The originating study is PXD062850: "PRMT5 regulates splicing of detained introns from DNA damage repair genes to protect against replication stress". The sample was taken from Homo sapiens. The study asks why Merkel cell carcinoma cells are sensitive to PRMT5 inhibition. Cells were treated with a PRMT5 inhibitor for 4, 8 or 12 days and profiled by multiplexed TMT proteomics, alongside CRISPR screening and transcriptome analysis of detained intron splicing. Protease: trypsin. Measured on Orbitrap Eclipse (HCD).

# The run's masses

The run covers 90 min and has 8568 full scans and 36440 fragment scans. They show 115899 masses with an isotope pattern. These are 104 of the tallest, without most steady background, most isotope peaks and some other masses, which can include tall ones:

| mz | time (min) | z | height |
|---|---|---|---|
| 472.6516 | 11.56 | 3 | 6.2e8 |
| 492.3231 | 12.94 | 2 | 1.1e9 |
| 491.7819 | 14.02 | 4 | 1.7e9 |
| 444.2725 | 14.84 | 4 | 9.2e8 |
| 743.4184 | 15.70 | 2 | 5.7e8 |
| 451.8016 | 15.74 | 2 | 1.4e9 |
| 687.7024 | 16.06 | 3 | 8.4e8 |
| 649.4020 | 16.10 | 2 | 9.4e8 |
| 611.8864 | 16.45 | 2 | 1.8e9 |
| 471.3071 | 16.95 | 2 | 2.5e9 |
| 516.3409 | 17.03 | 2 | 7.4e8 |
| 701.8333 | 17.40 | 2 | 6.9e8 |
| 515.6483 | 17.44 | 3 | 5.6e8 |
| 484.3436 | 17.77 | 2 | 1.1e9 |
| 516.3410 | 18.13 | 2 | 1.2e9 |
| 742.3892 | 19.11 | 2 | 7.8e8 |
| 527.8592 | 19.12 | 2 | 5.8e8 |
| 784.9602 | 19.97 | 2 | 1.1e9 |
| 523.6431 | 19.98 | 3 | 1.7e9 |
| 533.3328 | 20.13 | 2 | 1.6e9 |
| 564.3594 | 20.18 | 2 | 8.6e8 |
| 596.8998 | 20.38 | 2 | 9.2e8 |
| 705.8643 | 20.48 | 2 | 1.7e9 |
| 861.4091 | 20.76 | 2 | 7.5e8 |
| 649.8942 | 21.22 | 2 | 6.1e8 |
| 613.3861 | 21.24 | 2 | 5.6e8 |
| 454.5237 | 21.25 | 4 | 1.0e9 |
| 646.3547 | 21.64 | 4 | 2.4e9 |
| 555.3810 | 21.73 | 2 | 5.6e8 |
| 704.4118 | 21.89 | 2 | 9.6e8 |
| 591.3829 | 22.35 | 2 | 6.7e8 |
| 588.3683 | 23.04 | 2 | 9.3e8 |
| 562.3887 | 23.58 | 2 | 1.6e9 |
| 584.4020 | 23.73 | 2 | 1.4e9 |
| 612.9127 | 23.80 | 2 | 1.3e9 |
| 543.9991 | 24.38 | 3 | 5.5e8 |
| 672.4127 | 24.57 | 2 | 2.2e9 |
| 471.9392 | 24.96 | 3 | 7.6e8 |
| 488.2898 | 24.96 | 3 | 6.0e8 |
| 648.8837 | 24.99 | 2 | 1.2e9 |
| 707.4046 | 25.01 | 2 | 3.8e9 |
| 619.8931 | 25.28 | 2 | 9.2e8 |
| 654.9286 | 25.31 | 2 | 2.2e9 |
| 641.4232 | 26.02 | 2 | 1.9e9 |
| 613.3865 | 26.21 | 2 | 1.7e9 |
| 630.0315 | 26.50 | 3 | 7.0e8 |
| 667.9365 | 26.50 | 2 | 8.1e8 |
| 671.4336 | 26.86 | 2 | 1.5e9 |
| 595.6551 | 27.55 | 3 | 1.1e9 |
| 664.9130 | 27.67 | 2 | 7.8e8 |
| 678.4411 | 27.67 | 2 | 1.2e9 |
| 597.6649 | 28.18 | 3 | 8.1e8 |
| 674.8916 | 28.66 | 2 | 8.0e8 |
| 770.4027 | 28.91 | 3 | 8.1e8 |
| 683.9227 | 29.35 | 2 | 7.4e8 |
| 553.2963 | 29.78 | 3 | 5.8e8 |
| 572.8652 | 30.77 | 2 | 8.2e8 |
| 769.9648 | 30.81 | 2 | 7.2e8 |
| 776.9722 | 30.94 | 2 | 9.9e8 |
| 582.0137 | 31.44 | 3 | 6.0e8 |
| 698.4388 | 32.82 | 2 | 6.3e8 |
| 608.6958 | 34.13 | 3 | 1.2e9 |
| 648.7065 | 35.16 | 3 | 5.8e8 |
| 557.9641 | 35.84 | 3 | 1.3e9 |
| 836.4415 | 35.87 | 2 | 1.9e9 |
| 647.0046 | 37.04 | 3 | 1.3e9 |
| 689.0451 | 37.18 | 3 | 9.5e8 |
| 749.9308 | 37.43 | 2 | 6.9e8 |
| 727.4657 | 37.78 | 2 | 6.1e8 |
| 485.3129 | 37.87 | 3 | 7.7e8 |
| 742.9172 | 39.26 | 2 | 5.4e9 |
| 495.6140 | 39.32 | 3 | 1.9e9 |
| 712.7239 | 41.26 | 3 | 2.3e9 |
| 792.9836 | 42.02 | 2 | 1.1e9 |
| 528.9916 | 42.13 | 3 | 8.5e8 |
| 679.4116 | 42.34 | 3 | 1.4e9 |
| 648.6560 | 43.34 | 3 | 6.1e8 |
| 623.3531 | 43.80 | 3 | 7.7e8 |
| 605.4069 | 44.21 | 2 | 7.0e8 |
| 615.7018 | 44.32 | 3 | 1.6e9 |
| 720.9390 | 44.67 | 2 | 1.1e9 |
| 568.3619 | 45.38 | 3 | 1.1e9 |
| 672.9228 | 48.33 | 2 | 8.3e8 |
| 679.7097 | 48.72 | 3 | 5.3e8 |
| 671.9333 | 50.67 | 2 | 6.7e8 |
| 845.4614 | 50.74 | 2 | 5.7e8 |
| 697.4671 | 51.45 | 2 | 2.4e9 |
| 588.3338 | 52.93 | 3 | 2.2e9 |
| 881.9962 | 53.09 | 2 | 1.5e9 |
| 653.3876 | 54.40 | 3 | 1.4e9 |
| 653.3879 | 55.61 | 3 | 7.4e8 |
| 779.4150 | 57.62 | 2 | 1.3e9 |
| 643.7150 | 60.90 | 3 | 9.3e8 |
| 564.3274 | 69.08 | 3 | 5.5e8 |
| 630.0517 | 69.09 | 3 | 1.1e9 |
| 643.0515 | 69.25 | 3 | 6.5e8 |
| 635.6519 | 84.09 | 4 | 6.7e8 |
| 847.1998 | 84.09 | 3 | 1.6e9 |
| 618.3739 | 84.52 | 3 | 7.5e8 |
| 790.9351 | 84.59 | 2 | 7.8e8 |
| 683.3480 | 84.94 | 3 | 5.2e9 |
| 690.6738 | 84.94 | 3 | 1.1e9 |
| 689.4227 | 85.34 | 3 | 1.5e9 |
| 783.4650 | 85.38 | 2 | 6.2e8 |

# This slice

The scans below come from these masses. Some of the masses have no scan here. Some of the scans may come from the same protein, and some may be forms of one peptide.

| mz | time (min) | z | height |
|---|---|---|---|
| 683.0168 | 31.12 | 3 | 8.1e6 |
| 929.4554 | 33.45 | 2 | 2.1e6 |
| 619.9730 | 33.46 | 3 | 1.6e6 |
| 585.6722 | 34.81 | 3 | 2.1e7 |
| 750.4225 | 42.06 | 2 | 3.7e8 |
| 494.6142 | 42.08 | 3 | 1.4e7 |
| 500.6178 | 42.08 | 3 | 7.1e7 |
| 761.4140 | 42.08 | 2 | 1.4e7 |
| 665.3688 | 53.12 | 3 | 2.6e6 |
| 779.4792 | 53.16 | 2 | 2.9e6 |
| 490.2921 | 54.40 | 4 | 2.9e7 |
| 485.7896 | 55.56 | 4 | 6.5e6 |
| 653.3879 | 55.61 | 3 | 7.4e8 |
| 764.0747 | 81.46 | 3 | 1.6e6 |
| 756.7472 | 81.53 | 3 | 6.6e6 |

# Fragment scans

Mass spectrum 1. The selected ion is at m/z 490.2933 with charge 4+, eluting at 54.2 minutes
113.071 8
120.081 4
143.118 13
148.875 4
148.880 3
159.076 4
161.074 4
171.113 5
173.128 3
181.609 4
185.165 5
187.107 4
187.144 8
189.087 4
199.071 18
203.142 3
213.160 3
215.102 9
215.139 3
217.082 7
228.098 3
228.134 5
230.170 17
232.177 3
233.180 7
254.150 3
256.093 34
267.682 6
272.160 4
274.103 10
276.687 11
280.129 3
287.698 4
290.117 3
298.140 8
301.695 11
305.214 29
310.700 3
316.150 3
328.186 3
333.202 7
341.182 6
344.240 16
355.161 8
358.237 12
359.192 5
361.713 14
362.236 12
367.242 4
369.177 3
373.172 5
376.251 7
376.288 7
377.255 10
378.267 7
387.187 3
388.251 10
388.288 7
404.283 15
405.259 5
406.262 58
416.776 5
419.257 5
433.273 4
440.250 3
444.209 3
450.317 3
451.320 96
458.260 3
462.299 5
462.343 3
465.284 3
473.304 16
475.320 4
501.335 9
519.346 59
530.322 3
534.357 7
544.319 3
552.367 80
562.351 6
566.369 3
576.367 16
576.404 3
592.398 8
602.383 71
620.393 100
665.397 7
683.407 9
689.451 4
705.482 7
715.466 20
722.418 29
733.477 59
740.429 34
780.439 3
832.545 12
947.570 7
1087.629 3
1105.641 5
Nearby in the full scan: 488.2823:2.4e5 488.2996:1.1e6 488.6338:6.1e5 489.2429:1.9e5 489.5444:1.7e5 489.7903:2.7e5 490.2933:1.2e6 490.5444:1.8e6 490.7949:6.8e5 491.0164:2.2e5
Assignment: (tmtpro)-TLTIVDTGIGMTK(tmtpro) (50%); else (tmtpro)-TLTLVDTGIGMTK(tmtpro) (50%)
These differ only by I and L, which have the same mass.
Protein: Heat shock protein HSP 90-beta (HSP90AB1, P08238) (or a close relative)
Annotation for the first candidate: y1 at 451.320; y2 at 552.367; y2(2+) at 276.687; y3 at 683.407; y4 at 740.429; b1 at 406.262; b2 at 519.346; b3 at 620.393; b4 at 733.477; b5 at 832.545; b6 at 947.570; b8 at 1105.641; y2-18 at 534.357; y2-18(2+) at 267.682; y3-18 at 665.397; y3-18(2+) at 333.202; y4-18 at 722.418; y4-18(2+) at 361.713; b2-18 at 501.335; b3-18 at 602.383; b4-18 at 715.466; b8-18 at 1087.629; a1 at 378.267; a3 at 592.398; a4 at 705.482; internal-GI-28 at 143.118; internal-TG at 159.076; internal-GI at 171.113; internal-IV-28 at 185.165; internal-VD-28 at 187.107; internal-LT-28 at 187.144; internal-DT-28 at 189.087; internal-DT-18 at 199.071; internal-IV at 213.160; internal-VD at 215.102; internal-LT at 215.139; internal-DT at 217.082; internal-GIG at 228.134; internal-TGI-18 at 254.150; internal-DTG-18 at 256.093; internal-TGI at 272.160; internal-DTG at 274.103; internal-GMT at 290.117; internal-VDT-18 at 298.140; internal-VDT at 316.150; internal-IVD at 328.186; internal-VDTG at 373.172; internal-DTGI at 387.187; whole tag at 305.214

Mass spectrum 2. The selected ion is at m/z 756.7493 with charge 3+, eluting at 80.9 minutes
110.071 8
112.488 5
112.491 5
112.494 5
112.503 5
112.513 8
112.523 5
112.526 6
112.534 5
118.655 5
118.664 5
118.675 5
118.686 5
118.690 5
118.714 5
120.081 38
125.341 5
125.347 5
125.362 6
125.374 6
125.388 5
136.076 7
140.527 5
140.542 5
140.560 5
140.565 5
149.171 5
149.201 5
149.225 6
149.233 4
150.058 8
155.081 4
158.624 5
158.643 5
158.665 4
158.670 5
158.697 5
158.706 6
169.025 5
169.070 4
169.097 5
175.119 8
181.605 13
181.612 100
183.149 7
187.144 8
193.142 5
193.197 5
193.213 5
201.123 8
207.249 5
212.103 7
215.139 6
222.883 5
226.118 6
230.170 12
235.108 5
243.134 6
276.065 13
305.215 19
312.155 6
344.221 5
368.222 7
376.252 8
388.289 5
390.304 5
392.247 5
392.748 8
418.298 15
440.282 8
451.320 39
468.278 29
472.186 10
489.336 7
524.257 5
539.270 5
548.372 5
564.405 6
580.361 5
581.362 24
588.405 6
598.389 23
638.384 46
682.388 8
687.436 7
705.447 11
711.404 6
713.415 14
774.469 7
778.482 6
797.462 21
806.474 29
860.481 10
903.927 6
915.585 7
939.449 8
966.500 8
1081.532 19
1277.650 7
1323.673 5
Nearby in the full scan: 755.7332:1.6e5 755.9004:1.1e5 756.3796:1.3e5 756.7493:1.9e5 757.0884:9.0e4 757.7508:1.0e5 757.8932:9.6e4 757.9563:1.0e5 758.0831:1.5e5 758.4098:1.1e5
Assignment: (tmtpro)-YLGPAC(cam)DLTLFDFK(tmtpro) (99%)
Protein: Methyl-CpG-binding domain protein 1 (MBD1, Q9UIS9)
Annotation: y1 at 451.320; y2 at 598.389; y3 at 713.415; y4 at 860.481; b1 at 468.278; b2 at 581.362; b3 at 638.384; b5 at 806.474; b6 at 966.500; b7 at 1081.532; b9-18 at 1277.650; a1 at 440.282; a5 at 778.482; internal-GPA at 226.118; F immonium at 120.081; Y immonium at 136.076; whole tag at 305.215

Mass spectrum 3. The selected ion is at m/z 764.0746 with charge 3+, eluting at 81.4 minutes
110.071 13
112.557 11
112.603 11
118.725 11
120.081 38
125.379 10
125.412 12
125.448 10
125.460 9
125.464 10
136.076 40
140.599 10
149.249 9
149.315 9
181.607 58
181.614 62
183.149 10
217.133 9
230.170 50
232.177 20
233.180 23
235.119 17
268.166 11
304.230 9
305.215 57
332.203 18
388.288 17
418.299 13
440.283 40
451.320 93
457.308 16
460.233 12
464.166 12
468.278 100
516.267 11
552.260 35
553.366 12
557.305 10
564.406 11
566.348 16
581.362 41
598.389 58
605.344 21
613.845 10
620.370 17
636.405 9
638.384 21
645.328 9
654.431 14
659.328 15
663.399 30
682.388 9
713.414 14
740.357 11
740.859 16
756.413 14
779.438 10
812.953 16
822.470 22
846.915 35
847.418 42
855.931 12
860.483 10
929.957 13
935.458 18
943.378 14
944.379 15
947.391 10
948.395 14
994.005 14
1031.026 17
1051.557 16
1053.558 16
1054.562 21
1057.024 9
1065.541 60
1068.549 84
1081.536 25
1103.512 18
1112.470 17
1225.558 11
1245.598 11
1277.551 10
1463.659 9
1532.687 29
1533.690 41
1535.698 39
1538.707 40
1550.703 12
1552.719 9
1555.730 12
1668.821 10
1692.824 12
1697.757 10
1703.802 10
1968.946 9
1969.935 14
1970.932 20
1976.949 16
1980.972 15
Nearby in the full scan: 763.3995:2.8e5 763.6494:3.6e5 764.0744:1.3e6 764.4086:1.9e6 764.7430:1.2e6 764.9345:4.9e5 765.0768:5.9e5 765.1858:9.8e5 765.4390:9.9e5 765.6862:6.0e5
Compared with scan 2, the neutral mass is about 21.98 Da heavier. The peaks in common include that scan's b1, b2, b3, y1, y2, y3 and y4. Shifted by that mass: that scan's b7 to 1103.512.
Assignment: (tmtpro)-YLGPAC(cam)DLTLFDFK(tmtpro) with a sodium ion in place of a proton (+21.982 Da); the site is not settled (90%)
Protein: Methyl-CpG-binding domain protein 1 (MBD1, Q9UIS9)
Annotation: y1 at 451.320; y2 at 598.389; y3 at 713.414; y4 at 860.483; b1 at 468.278; b2 at 581.362; b3 at 638.384; b7 at 1103.512; b12 at 1692.824; y12-17(2+) at 846.915; b3-18 at 620.370; a1 at 440.283; a2 at 553.366; internal-LGP at 268.166; F immonium at 120.081; Y immonium at 136.076; whole tag at 305.215; y12-17(2+)+i at 847.418

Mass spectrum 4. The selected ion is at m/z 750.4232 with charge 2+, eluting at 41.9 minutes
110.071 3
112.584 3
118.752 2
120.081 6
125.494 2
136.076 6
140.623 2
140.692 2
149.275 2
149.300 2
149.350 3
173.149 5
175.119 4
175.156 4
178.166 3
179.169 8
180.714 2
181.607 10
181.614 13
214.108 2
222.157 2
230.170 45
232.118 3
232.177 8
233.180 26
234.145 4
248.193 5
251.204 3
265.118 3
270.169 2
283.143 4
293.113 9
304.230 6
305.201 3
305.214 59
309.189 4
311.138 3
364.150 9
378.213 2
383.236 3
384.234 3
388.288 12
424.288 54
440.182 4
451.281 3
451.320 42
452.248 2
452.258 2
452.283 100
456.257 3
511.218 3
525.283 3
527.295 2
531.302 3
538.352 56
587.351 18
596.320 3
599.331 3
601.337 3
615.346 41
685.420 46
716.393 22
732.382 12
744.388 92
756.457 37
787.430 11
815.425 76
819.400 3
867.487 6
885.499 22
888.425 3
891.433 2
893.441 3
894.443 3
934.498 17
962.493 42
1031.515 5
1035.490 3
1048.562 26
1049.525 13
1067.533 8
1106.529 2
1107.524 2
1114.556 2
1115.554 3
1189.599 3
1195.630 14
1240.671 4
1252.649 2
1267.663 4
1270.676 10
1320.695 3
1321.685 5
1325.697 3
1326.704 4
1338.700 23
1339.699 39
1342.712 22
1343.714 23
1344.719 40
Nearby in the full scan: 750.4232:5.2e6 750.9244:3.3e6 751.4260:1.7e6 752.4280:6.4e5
Assignment: (tmtpro)-FYEAFSK(tmtpro) (99%)
Protein: Heat shock protein HSP 90-beta (HSP90AB1, P08238)
Annotation: y1 at 451.320; y2 at 538.352; y3 at 685.420; y4 at 756.457; y5 at 885.499; y6 at 1048.562; b1 at 452.283; b2 at 615.346; b3 at 744.388; b4 at 815.425; b5 at 962.493; b6 at 1049.525; y5-18 at 867.487; b6-18 at 1031.515; a1 at 424.288; a2 at 587.351; a3 at 716.393; a4 at 787.430; a5 at 934.498; internal-YE-28 at 265.118; internal-YE at 293.113; internal-YEA at 364.150; internal-YEAF at 511.218; F immonium at 120.081; Y immonium at 136.076; whole tag at 305.214

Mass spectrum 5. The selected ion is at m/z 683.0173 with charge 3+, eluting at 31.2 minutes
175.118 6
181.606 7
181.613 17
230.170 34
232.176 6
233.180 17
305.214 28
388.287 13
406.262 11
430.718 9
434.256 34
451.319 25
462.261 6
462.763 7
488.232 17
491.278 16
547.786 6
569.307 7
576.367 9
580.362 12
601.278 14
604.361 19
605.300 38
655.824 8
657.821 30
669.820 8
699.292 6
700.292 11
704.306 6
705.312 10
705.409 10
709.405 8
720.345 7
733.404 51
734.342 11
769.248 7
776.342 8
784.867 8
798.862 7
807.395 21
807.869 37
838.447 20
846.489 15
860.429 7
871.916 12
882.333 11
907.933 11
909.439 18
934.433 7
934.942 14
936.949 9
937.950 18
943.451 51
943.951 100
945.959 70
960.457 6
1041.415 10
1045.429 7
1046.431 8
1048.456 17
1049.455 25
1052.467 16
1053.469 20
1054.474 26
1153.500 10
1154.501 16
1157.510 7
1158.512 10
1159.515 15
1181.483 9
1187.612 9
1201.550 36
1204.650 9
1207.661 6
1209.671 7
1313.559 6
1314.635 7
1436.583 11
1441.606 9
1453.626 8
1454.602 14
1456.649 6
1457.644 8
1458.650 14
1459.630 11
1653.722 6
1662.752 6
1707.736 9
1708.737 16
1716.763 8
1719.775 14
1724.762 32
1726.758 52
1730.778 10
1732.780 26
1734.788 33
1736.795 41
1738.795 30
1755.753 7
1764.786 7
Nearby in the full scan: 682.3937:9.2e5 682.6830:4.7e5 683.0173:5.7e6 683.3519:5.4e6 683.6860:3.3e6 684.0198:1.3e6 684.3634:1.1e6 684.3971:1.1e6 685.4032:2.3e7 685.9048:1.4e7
Assignment: unidentified

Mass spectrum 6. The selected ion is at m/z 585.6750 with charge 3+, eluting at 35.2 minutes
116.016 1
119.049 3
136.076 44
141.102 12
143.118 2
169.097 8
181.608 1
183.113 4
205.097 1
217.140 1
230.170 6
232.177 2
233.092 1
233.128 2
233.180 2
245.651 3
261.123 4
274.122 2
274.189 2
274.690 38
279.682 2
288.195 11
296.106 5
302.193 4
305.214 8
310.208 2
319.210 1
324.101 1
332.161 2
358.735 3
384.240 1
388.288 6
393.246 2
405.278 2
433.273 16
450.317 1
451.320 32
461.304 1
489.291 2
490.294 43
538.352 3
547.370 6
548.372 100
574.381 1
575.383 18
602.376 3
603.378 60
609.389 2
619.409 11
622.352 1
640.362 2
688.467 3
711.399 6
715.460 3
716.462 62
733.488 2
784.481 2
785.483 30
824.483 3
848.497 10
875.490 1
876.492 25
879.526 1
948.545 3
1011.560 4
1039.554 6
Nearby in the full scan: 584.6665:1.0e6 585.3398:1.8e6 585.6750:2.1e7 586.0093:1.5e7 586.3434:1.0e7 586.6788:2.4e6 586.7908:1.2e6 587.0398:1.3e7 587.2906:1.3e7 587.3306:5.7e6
Assignment: (tmtpro)-QGILC(cam)YPAPK(tmtpro) (99%)
Protein: Methyl-CpG-binding domain protein 1 (MBD1, Q9UIS9)
Annotation: y1 at 451.320; y2 at 548.372; y2(2+) at 274.690; y3 at 619.409; y3(2+) at 310.208; y4(2+) at 358.735; y5 at 879.526; b1 at 433.273; b2 at 490.294; b3 at 603.378; b4 at 716.462; b5 at 876.492; b6 at 1039.554; a1 at 405.278; a3 at 575.383; a4 at 688.467; a5 at 848.497; a6 at 1011.560; internal-PA-28 at 141.102; internal-PA at 169.097; internal-YP-28 at 233.128; internal-YP at 261.123; internal-LC(cam) at 274.122; internal-C(cam)Y-28 at 296.106; internal-C(cam)Y at 324.101; internal-YPA at 332.161; Y immonium at 136.076; whole tag at 305.214
Further peaks fit a co-eluting peptide: (tmtpro)-YATALYSAASK(tmtpro)/3 at m/z 585.34, with y2 at 538.352; y3 at 609.389; b3 at 640.362; b4 at 711.399; b5 at 824.483

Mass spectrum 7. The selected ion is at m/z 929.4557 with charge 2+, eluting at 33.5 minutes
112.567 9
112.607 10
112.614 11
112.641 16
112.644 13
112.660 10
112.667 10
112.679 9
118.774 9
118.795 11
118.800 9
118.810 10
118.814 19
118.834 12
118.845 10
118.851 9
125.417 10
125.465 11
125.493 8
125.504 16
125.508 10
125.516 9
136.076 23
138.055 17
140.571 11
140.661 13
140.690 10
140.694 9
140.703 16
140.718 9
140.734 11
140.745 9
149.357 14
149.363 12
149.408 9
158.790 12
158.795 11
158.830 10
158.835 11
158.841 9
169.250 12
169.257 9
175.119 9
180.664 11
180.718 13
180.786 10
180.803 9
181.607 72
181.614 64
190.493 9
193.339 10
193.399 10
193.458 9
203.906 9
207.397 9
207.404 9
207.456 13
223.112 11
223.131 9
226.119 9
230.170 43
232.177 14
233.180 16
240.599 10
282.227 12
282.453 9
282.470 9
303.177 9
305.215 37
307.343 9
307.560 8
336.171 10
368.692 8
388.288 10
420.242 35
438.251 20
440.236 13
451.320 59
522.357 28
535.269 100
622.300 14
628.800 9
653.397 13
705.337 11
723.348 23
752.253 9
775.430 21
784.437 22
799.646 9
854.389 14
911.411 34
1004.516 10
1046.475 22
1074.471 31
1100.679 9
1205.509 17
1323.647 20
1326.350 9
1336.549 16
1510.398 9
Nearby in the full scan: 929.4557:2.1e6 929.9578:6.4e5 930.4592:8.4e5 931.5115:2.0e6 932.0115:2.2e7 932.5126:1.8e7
Assignment: (tmtpro)-DN(deam)STMGYMMAK(tmtpro) (99%)
Protein: Heat shock protein HSP 90-beta (HSP90AB1, P08238) (or a close relative)
Annotation: y1 at 451.320; y2 at 522.357; y3 at 653.397; y4 at 784.437; y6 at 1004.516; y9 at 1323.647; b1 at 420.242; b2 at 535.269; b3 at 622.300; b4 at 723.348; b5 at 854.389; b6 at 911.411; b7 at 1074.471; b8 at 1205.509; b9 at 1336.549; b4-18 at 705.337; a7 at 1046.475; Y immonium at 136.076; whole tag at 305.215

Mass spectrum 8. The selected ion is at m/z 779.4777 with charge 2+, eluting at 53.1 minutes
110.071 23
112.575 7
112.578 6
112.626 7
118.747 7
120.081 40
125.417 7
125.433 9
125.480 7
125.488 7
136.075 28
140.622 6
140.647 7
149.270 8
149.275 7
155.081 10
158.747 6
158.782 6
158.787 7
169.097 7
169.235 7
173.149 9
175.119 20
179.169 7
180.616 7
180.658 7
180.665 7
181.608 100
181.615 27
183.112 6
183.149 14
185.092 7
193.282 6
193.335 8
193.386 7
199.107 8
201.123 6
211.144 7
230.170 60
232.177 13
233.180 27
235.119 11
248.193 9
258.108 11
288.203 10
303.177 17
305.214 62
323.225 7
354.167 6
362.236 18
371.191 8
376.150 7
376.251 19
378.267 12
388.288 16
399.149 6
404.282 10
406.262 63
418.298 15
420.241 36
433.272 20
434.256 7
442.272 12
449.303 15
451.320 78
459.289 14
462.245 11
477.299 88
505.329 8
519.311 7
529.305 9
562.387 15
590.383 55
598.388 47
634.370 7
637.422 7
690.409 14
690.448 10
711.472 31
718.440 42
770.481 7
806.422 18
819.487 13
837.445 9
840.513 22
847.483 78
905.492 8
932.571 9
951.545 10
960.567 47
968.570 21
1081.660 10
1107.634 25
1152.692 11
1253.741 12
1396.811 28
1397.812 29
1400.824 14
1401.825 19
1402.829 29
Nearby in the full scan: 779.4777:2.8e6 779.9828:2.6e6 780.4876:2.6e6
Assignment: (tmtpro)-TALDLAAFK(tmtpro) (90%)
Protein: Serine/threonine-protein phosphatase 6 regulatory ankyrin repeat subunit B (ANKRD44, Q8N8A2)
Annotation: y1 at 451.320; y2 at 598.388; y6 at 968.570; y7 at 1081.660; y8 at 1152.692; b1 at 406.262; b2 at 477.299; b3 at 590.383; b7 at 960.567; b8 at 1107.634; y6-17 at 951.545; b2-18 at 459.289; a1 at 378.267; a2 at 449.303; a3 at 562.387; a7 at 932.571; internal-DLAA at 371.191; F immonium at 120.081; whole tag at 305.214

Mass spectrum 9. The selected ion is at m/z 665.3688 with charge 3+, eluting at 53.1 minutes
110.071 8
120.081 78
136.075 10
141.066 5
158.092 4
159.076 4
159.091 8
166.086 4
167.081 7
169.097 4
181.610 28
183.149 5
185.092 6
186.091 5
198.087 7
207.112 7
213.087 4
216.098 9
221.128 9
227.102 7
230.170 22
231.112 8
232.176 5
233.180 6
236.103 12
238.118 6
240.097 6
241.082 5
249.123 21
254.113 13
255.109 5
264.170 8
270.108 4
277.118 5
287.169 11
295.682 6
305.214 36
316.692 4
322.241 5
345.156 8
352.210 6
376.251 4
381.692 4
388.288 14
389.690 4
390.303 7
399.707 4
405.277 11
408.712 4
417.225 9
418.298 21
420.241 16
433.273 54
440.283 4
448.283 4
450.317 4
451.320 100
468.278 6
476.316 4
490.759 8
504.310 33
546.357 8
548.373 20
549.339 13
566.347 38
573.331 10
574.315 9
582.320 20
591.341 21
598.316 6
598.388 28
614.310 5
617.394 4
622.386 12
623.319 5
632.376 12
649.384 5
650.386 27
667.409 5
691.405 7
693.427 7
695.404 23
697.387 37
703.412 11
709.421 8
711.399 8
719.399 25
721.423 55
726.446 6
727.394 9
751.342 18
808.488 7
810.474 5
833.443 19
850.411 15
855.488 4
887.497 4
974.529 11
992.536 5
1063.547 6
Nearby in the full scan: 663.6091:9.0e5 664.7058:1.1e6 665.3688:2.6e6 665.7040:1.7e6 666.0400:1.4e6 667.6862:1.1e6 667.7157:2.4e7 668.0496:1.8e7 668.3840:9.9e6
Assignment: (tmtpro)-IMTAPSSFEQFK(tmtpro) (99%)
Protein: Zinc finger and BTB domain-containing protein 1 (ZBTB1, Q9Y2K1)
Annotation: y1 at 451.320; y2 at 598.388; y3 at 726.446; y4 at 855.488; b1 at 418.298; b2 at 549.339; b3 at 650.386; b4 at 721.423; b7 at 992.536; y3-17 at 709.421; b3-18 at 632.376; b4-18 at 703.412; b6-18 at 887.497; b7-18 at 974.529; a1 at 390.303; a3 at 622.386; a4 at 693.427; F immonium at 120.081; whole tag at 305.214

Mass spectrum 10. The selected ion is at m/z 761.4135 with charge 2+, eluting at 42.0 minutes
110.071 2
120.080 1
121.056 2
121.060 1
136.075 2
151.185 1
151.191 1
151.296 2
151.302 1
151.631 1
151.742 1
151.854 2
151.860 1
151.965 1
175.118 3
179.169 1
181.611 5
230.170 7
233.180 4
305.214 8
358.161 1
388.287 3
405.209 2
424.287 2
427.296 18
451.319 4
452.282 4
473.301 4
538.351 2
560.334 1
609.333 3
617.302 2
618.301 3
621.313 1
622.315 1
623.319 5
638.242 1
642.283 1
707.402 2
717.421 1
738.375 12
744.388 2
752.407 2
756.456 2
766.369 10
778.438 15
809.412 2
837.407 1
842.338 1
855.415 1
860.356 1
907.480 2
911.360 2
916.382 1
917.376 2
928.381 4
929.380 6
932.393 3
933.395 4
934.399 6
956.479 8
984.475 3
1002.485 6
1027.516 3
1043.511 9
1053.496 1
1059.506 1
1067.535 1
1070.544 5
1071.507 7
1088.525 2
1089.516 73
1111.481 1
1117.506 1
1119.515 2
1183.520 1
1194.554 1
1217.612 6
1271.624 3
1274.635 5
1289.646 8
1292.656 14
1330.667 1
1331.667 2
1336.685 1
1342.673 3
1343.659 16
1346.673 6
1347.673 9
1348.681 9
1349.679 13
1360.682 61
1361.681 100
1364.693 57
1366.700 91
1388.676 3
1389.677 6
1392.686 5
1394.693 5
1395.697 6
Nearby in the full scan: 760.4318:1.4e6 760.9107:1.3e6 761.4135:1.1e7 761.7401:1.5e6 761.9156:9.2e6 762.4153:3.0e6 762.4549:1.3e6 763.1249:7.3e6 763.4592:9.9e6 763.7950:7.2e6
Assignment: (tmtpro)-FYEAFSK(tmtpro), carrying a sodium ion in place of a proton (+21.982 Da) at an undetermined site (40%); else another sequence or form (60%)
Protein: Heat shock protein HSP 90-beta (HSP90AB1, P08238), if the peptide is right
Annotation: y1 at 451.319; y2 at 538.351; y4 at 756.456; y5 at 907.480; y6 at 1070.544; b1 at 452.282; b3 at 766.369; b4 at 837.407; b5 at 984.475; b6 at 1071.507; b6-18 at 1053.496; a1 at 424.287; a3 at 738.375; a4 at 809.412; a5 at 956.479; a6 at 1043.511; parent-18(2+) at 752.407; F immonium at 120.080; Y immonium at 136.075; whole tag at 305.214

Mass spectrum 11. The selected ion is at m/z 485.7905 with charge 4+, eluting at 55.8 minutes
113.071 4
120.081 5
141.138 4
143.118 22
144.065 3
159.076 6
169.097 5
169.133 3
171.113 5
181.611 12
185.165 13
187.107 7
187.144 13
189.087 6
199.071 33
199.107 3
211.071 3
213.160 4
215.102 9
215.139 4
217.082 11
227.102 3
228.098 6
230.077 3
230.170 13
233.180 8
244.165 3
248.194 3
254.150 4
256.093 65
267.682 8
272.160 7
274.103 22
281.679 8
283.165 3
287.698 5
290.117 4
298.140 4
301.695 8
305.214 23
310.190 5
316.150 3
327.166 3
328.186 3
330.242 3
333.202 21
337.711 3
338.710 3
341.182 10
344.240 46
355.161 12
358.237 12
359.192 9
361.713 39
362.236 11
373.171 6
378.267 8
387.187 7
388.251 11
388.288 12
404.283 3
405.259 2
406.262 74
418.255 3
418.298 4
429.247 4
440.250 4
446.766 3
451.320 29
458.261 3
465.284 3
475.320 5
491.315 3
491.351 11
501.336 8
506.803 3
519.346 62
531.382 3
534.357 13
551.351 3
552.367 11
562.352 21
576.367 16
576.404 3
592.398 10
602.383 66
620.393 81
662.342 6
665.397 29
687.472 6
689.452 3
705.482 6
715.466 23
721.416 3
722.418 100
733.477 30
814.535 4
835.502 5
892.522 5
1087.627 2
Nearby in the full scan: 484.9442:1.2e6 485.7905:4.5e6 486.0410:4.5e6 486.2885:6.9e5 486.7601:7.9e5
Assignment: (tmtpro)-TLTIVDTGIGMT(-h2o)K(tmtpro) (45%); else (tmtpro)-TLTLVDTGIGMT(-h2o)K(tmtpro) (45%)
These differ only by I and L, which have the same mass.
Protein: Heat shock protein HSP 90-beta (HSP90AB1, P08238) (or a close relative)
Annotation for the first candidate: y1 at 451.320; y2 at 534.357; y2(2+) at 267.682; y3 at 665.397; y3(2+) at 333.202; y4 at 722.418; y4(2+) at 361.713; y5 at 835.502; y5(2+) at 418.255; y6 at 892.522; y6(2+) at 446.766; b1 at 406.262; b2 at 519.346; b3 at 620.393; b4 at 733.477; b2-18 at 501.336; b3-18 at 602.383; b4-18 at 715.466; b5-18 at 814.535; b8-18 at 1087.627; a1 at 378.267; a2 at 491.351; a3 at 592.398; a4 at 705.482; internal-GI-28 at 143.118; internal-TG at 159.076; internal-GI at 171.113; internal-IV-28 at 185.165; internal-VD-28 at 187.107; internal-LT-28 at 187.144; internal-DT-28 at 189.087; internal-DT-18 at 199.071; internal-IV at 213.160; internal-VD at 215.102; internal-LT at 215.139; internal-DT at 217.082; internal-TGI-18 at 254.150; internal-DTG-18 at 256.093; internal-TGI at 272.160; internal-DTG at 274.103; internal-VDT-18 at 298.140; internal-VDT at 316.150; internal-IVD at 328.186; internal-VDTG at 373.171; internal-DTGI at 387.187; whole tag at 305.214

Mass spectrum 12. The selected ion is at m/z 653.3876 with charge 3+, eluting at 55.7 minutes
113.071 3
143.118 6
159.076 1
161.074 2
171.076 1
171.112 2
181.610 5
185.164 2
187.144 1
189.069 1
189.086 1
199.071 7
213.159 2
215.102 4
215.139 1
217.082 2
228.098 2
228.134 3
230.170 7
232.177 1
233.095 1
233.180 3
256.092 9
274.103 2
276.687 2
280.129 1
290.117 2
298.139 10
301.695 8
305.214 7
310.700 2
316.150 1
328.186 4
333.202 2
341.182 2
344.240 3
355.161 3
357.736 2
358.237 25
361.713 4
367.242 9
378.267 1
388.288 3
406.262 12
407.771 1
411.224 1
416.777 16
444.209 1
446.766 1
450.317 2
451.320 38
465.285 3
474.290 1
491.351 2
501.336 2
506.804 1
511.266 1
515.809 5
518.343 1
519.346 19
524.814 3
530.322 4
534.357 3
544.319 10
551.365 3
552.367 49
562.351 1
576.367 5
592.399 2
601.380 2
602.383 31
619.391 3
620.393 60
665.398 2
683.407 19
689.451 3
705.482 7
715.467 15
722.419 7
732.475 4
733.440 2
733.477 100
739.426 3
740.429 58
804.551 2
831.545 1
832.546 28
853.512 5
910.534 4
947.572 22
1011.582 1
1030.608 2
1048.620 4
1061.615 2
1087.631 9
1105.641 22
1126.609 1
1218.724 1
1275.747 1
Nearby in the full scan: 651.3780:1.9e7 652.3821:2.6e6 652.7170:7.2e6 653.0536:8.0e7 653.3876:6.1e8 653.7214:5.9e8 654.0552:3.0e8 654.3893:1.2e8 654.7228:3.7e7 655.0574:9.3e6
Assignment: (tmtpro)-TLTIVDTGIGMTK(tmtpro) (50%); else (tmtpro)-TLTLVDTGIGMTK(tmtpro) (50%)
These differ only by I and L, which have the same mass.
Protein: Heat shock protein HSP 90-beta (HSP90AB1, P08238) (or a close relative)
Annotation for the first candidate: y1 at 451.320; y2 at 552.367; y2(2+) at 276.687; y3 at 683.407; y4 at 740.429; y5 at 853.512; y6 at 910.534; y7 at 1011.582; y8 at 1126.609; b1 at 406.262; b2 at 519.346; b3 at 620.393; b4 at 733.477; b5 at 832.546; b6 at 947.572; b7 at 1048.620; b8 at 1105.641; b9 at 1218.724; b10 at 1275.747; y2-18 at 534.357; y3-18 at 665.398; y3-18(2+) at 333.202; y4-18 at 722.419; y4-18(2+) at 361.713; y6-18(2+) at 446.766; b2-18 at 501.336; b3-18 at 602.383; b4-18 at 715.467; b7-18 at 1030.608; b8-18 at 1087.631; a1 at 378.267; a2 at 491.351; a3 at 592.399; a4 at 705.482; a5 at 804.551; internal-GI-28 at 143.118; internal-TG at 159.076; internal-GM-28 at 161.074; internal-GI at 171.112; internal-IV-28 at 185.164; internal-LT-28 at 187.144; internal-GM at 189.069; internal-DT-28 at 189.086; internal-DT-18 at 199.071; internal-IV at 213.159; internal-VD at 215.102; internal-LT at 215.139; internal-DT at 217.082; internal-GIG at 228.134; internal-MT at 233.095; internal-DTG-18 at 256.092; internal-DTG at 274.103; internal-GMT at 290.117; internal-VDT-18 at 298.139; internal-VDT at 316.150; internal-IVD at 328.186; whole tag at 305.214

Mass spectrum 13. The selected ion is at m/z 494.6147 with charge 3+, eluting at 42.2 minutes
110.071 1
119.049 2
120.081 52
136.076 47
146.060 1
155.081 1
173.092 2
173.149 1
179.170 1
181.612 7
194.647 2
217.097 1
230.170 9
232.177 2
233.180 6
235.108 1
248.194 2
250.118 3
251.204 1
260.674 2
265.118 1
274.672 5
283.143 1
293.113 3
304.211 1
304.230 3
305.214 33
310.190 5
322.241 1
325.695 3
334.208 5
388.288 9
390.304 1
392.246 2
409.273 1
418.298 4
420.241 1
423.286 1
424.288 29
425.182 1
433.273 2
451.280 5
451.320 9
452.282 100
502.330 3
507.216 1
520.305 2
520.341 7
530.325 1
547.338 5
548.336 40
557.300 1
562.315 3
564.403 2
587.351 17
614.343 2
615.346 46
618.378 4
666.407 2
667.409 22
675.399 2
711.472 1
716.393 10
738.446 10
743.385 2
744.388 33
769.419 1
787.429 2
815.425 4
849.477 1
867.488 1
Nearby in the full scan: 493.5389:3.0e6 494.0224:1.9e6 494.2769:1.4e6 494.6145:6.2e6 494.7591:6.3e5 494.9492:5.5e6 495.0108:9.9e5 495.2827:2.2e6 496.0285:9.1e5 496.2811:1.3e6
Relative to scan 4, the neutral mass is about 18.01 Da lighter. Recurring here: scan 4's b1, b2, b3, b4 and y1. Moved by the same mass: scan 4's y2 to 520.341, y3 to 667.409, y4 to 738.446, y5 to 867.488.
Assignment: (tmtpro)-FYEAFS(-h2o)K(tmtpro) (90%)
Protein: Heat shock protein HSP 90-beta (HSP90AB1, P08238)
Annotation: y1 at 451.320; y2 at 520.341; y2(2+) at 260.674; y3 at 667.409; y3(2+) at 334.208; y4 at 738.446; y5 at 867.488; b1 at 452.282; b2 at 615.346; b3 at 744.388; b4 at 815.425; y2-18 at 502.330; y3-17(2+) at 325.695; y5-18 at 849.477; a1 at 424.288; a2 at 587.351; a3 at 716.393; a4 at 787.429; internal-FS(-h2o) at 217.097; internal-YE-28 at 265.118; internal-YE at 293.113; F immonium at 120.081; Y immonium at 136.076; whole tag at 305.214

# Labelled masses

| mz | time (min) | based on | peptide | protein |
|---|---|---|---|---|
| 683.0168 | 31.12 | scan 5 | unknown | - |
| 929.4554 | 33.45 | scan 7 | (tmtpro)-DN(deam)STMGYMMAK(tmtpro) | HSP90AB1 (or a close relative) |
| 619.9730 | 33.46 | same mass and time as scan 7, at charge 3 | (tmtpro)-DN(deam)STMGYMMAK(tmtpro) | HSP90AB1 (or a close relative) |
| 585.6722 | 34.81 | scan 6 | (tmtpro)-QGILC(cam)YPAPK(tmtpro) | MBD1 |
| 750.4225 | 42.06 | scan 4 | (tmtpro)-FYEAFSK(tmtpro) | HSP90AB1 |
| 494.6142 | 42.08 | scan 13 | (tmtpro)-FYEAFS(-h2o)K(tmtpro) | HSP90AB1 |
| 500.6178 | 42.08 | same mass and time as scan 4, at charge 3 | (tmtpro)-FYEAFSK(tmtpro) | HSP90AB1 |
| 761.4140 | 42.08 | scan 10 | (tmtpro)-FYEAFSK(tmtpro), carrying a sodium ion in place of a proton (+21.982 Da) at an undetermined site (only a guess) | HSP90AB1, if the peptide is right |
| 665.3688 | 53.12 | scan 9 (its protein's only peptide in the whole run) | (tmtpro)-IMTAPSSFEQFK(tmtpro) | ZBTB1 (rests on one peptide) |
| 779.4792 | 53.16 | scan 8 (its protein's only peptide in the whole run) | (tmtpro)-TALDLAAFK(tmtpro) | ANKRD44 (rests on one peptide) |
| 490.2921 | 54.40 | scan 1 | (tmtpro)-TLTIVDTGIGMTK(tmtpro) (I or L uncertain) | HSP90AB1 (or a close relative) |
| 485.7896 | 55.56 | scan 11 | (tmtpro)-TLTIVDTGIGMT(-h2o)K(tmtpro) (I or L uncertain) | HSP90AB1 (or a close relative) |
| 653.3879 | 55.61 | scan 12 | (tmtpro)-TLTIVDTGIGMTK(tmtpro) (I or L uncertain) | HSP90AB1 (or a close relative) |
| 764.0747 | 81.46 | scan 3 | (tmtpro)-YLGPAC(cam)DLTLFDFK(tmtpro) with a sodium ion in place of a proton (+21.982 Da); the site is not settled | MBD1 |
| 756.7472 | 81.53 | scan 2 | (tmtpro)-YLGPAC(cam)DLTLFDFK(tmtpro) | MBD1 |

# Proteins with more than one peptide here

- Scans 1, 4, 7, 11, 12 and 13: 3 peptides of Heat shock protein HSP 90-beta (HSP90AB1, P08238). These scans cover residues 83-95, 429-435 and 613-623 of its 724 residues. 2 of the peptides could also come from a close relative. Scan 10 may belong here too.
- Scans 2, 3 and 6: 2 peptides of Methyl-CpG-binding domain protein 1 (MBD1, Q9UIS9). These scans cover residues 52-75 of its 605 residues.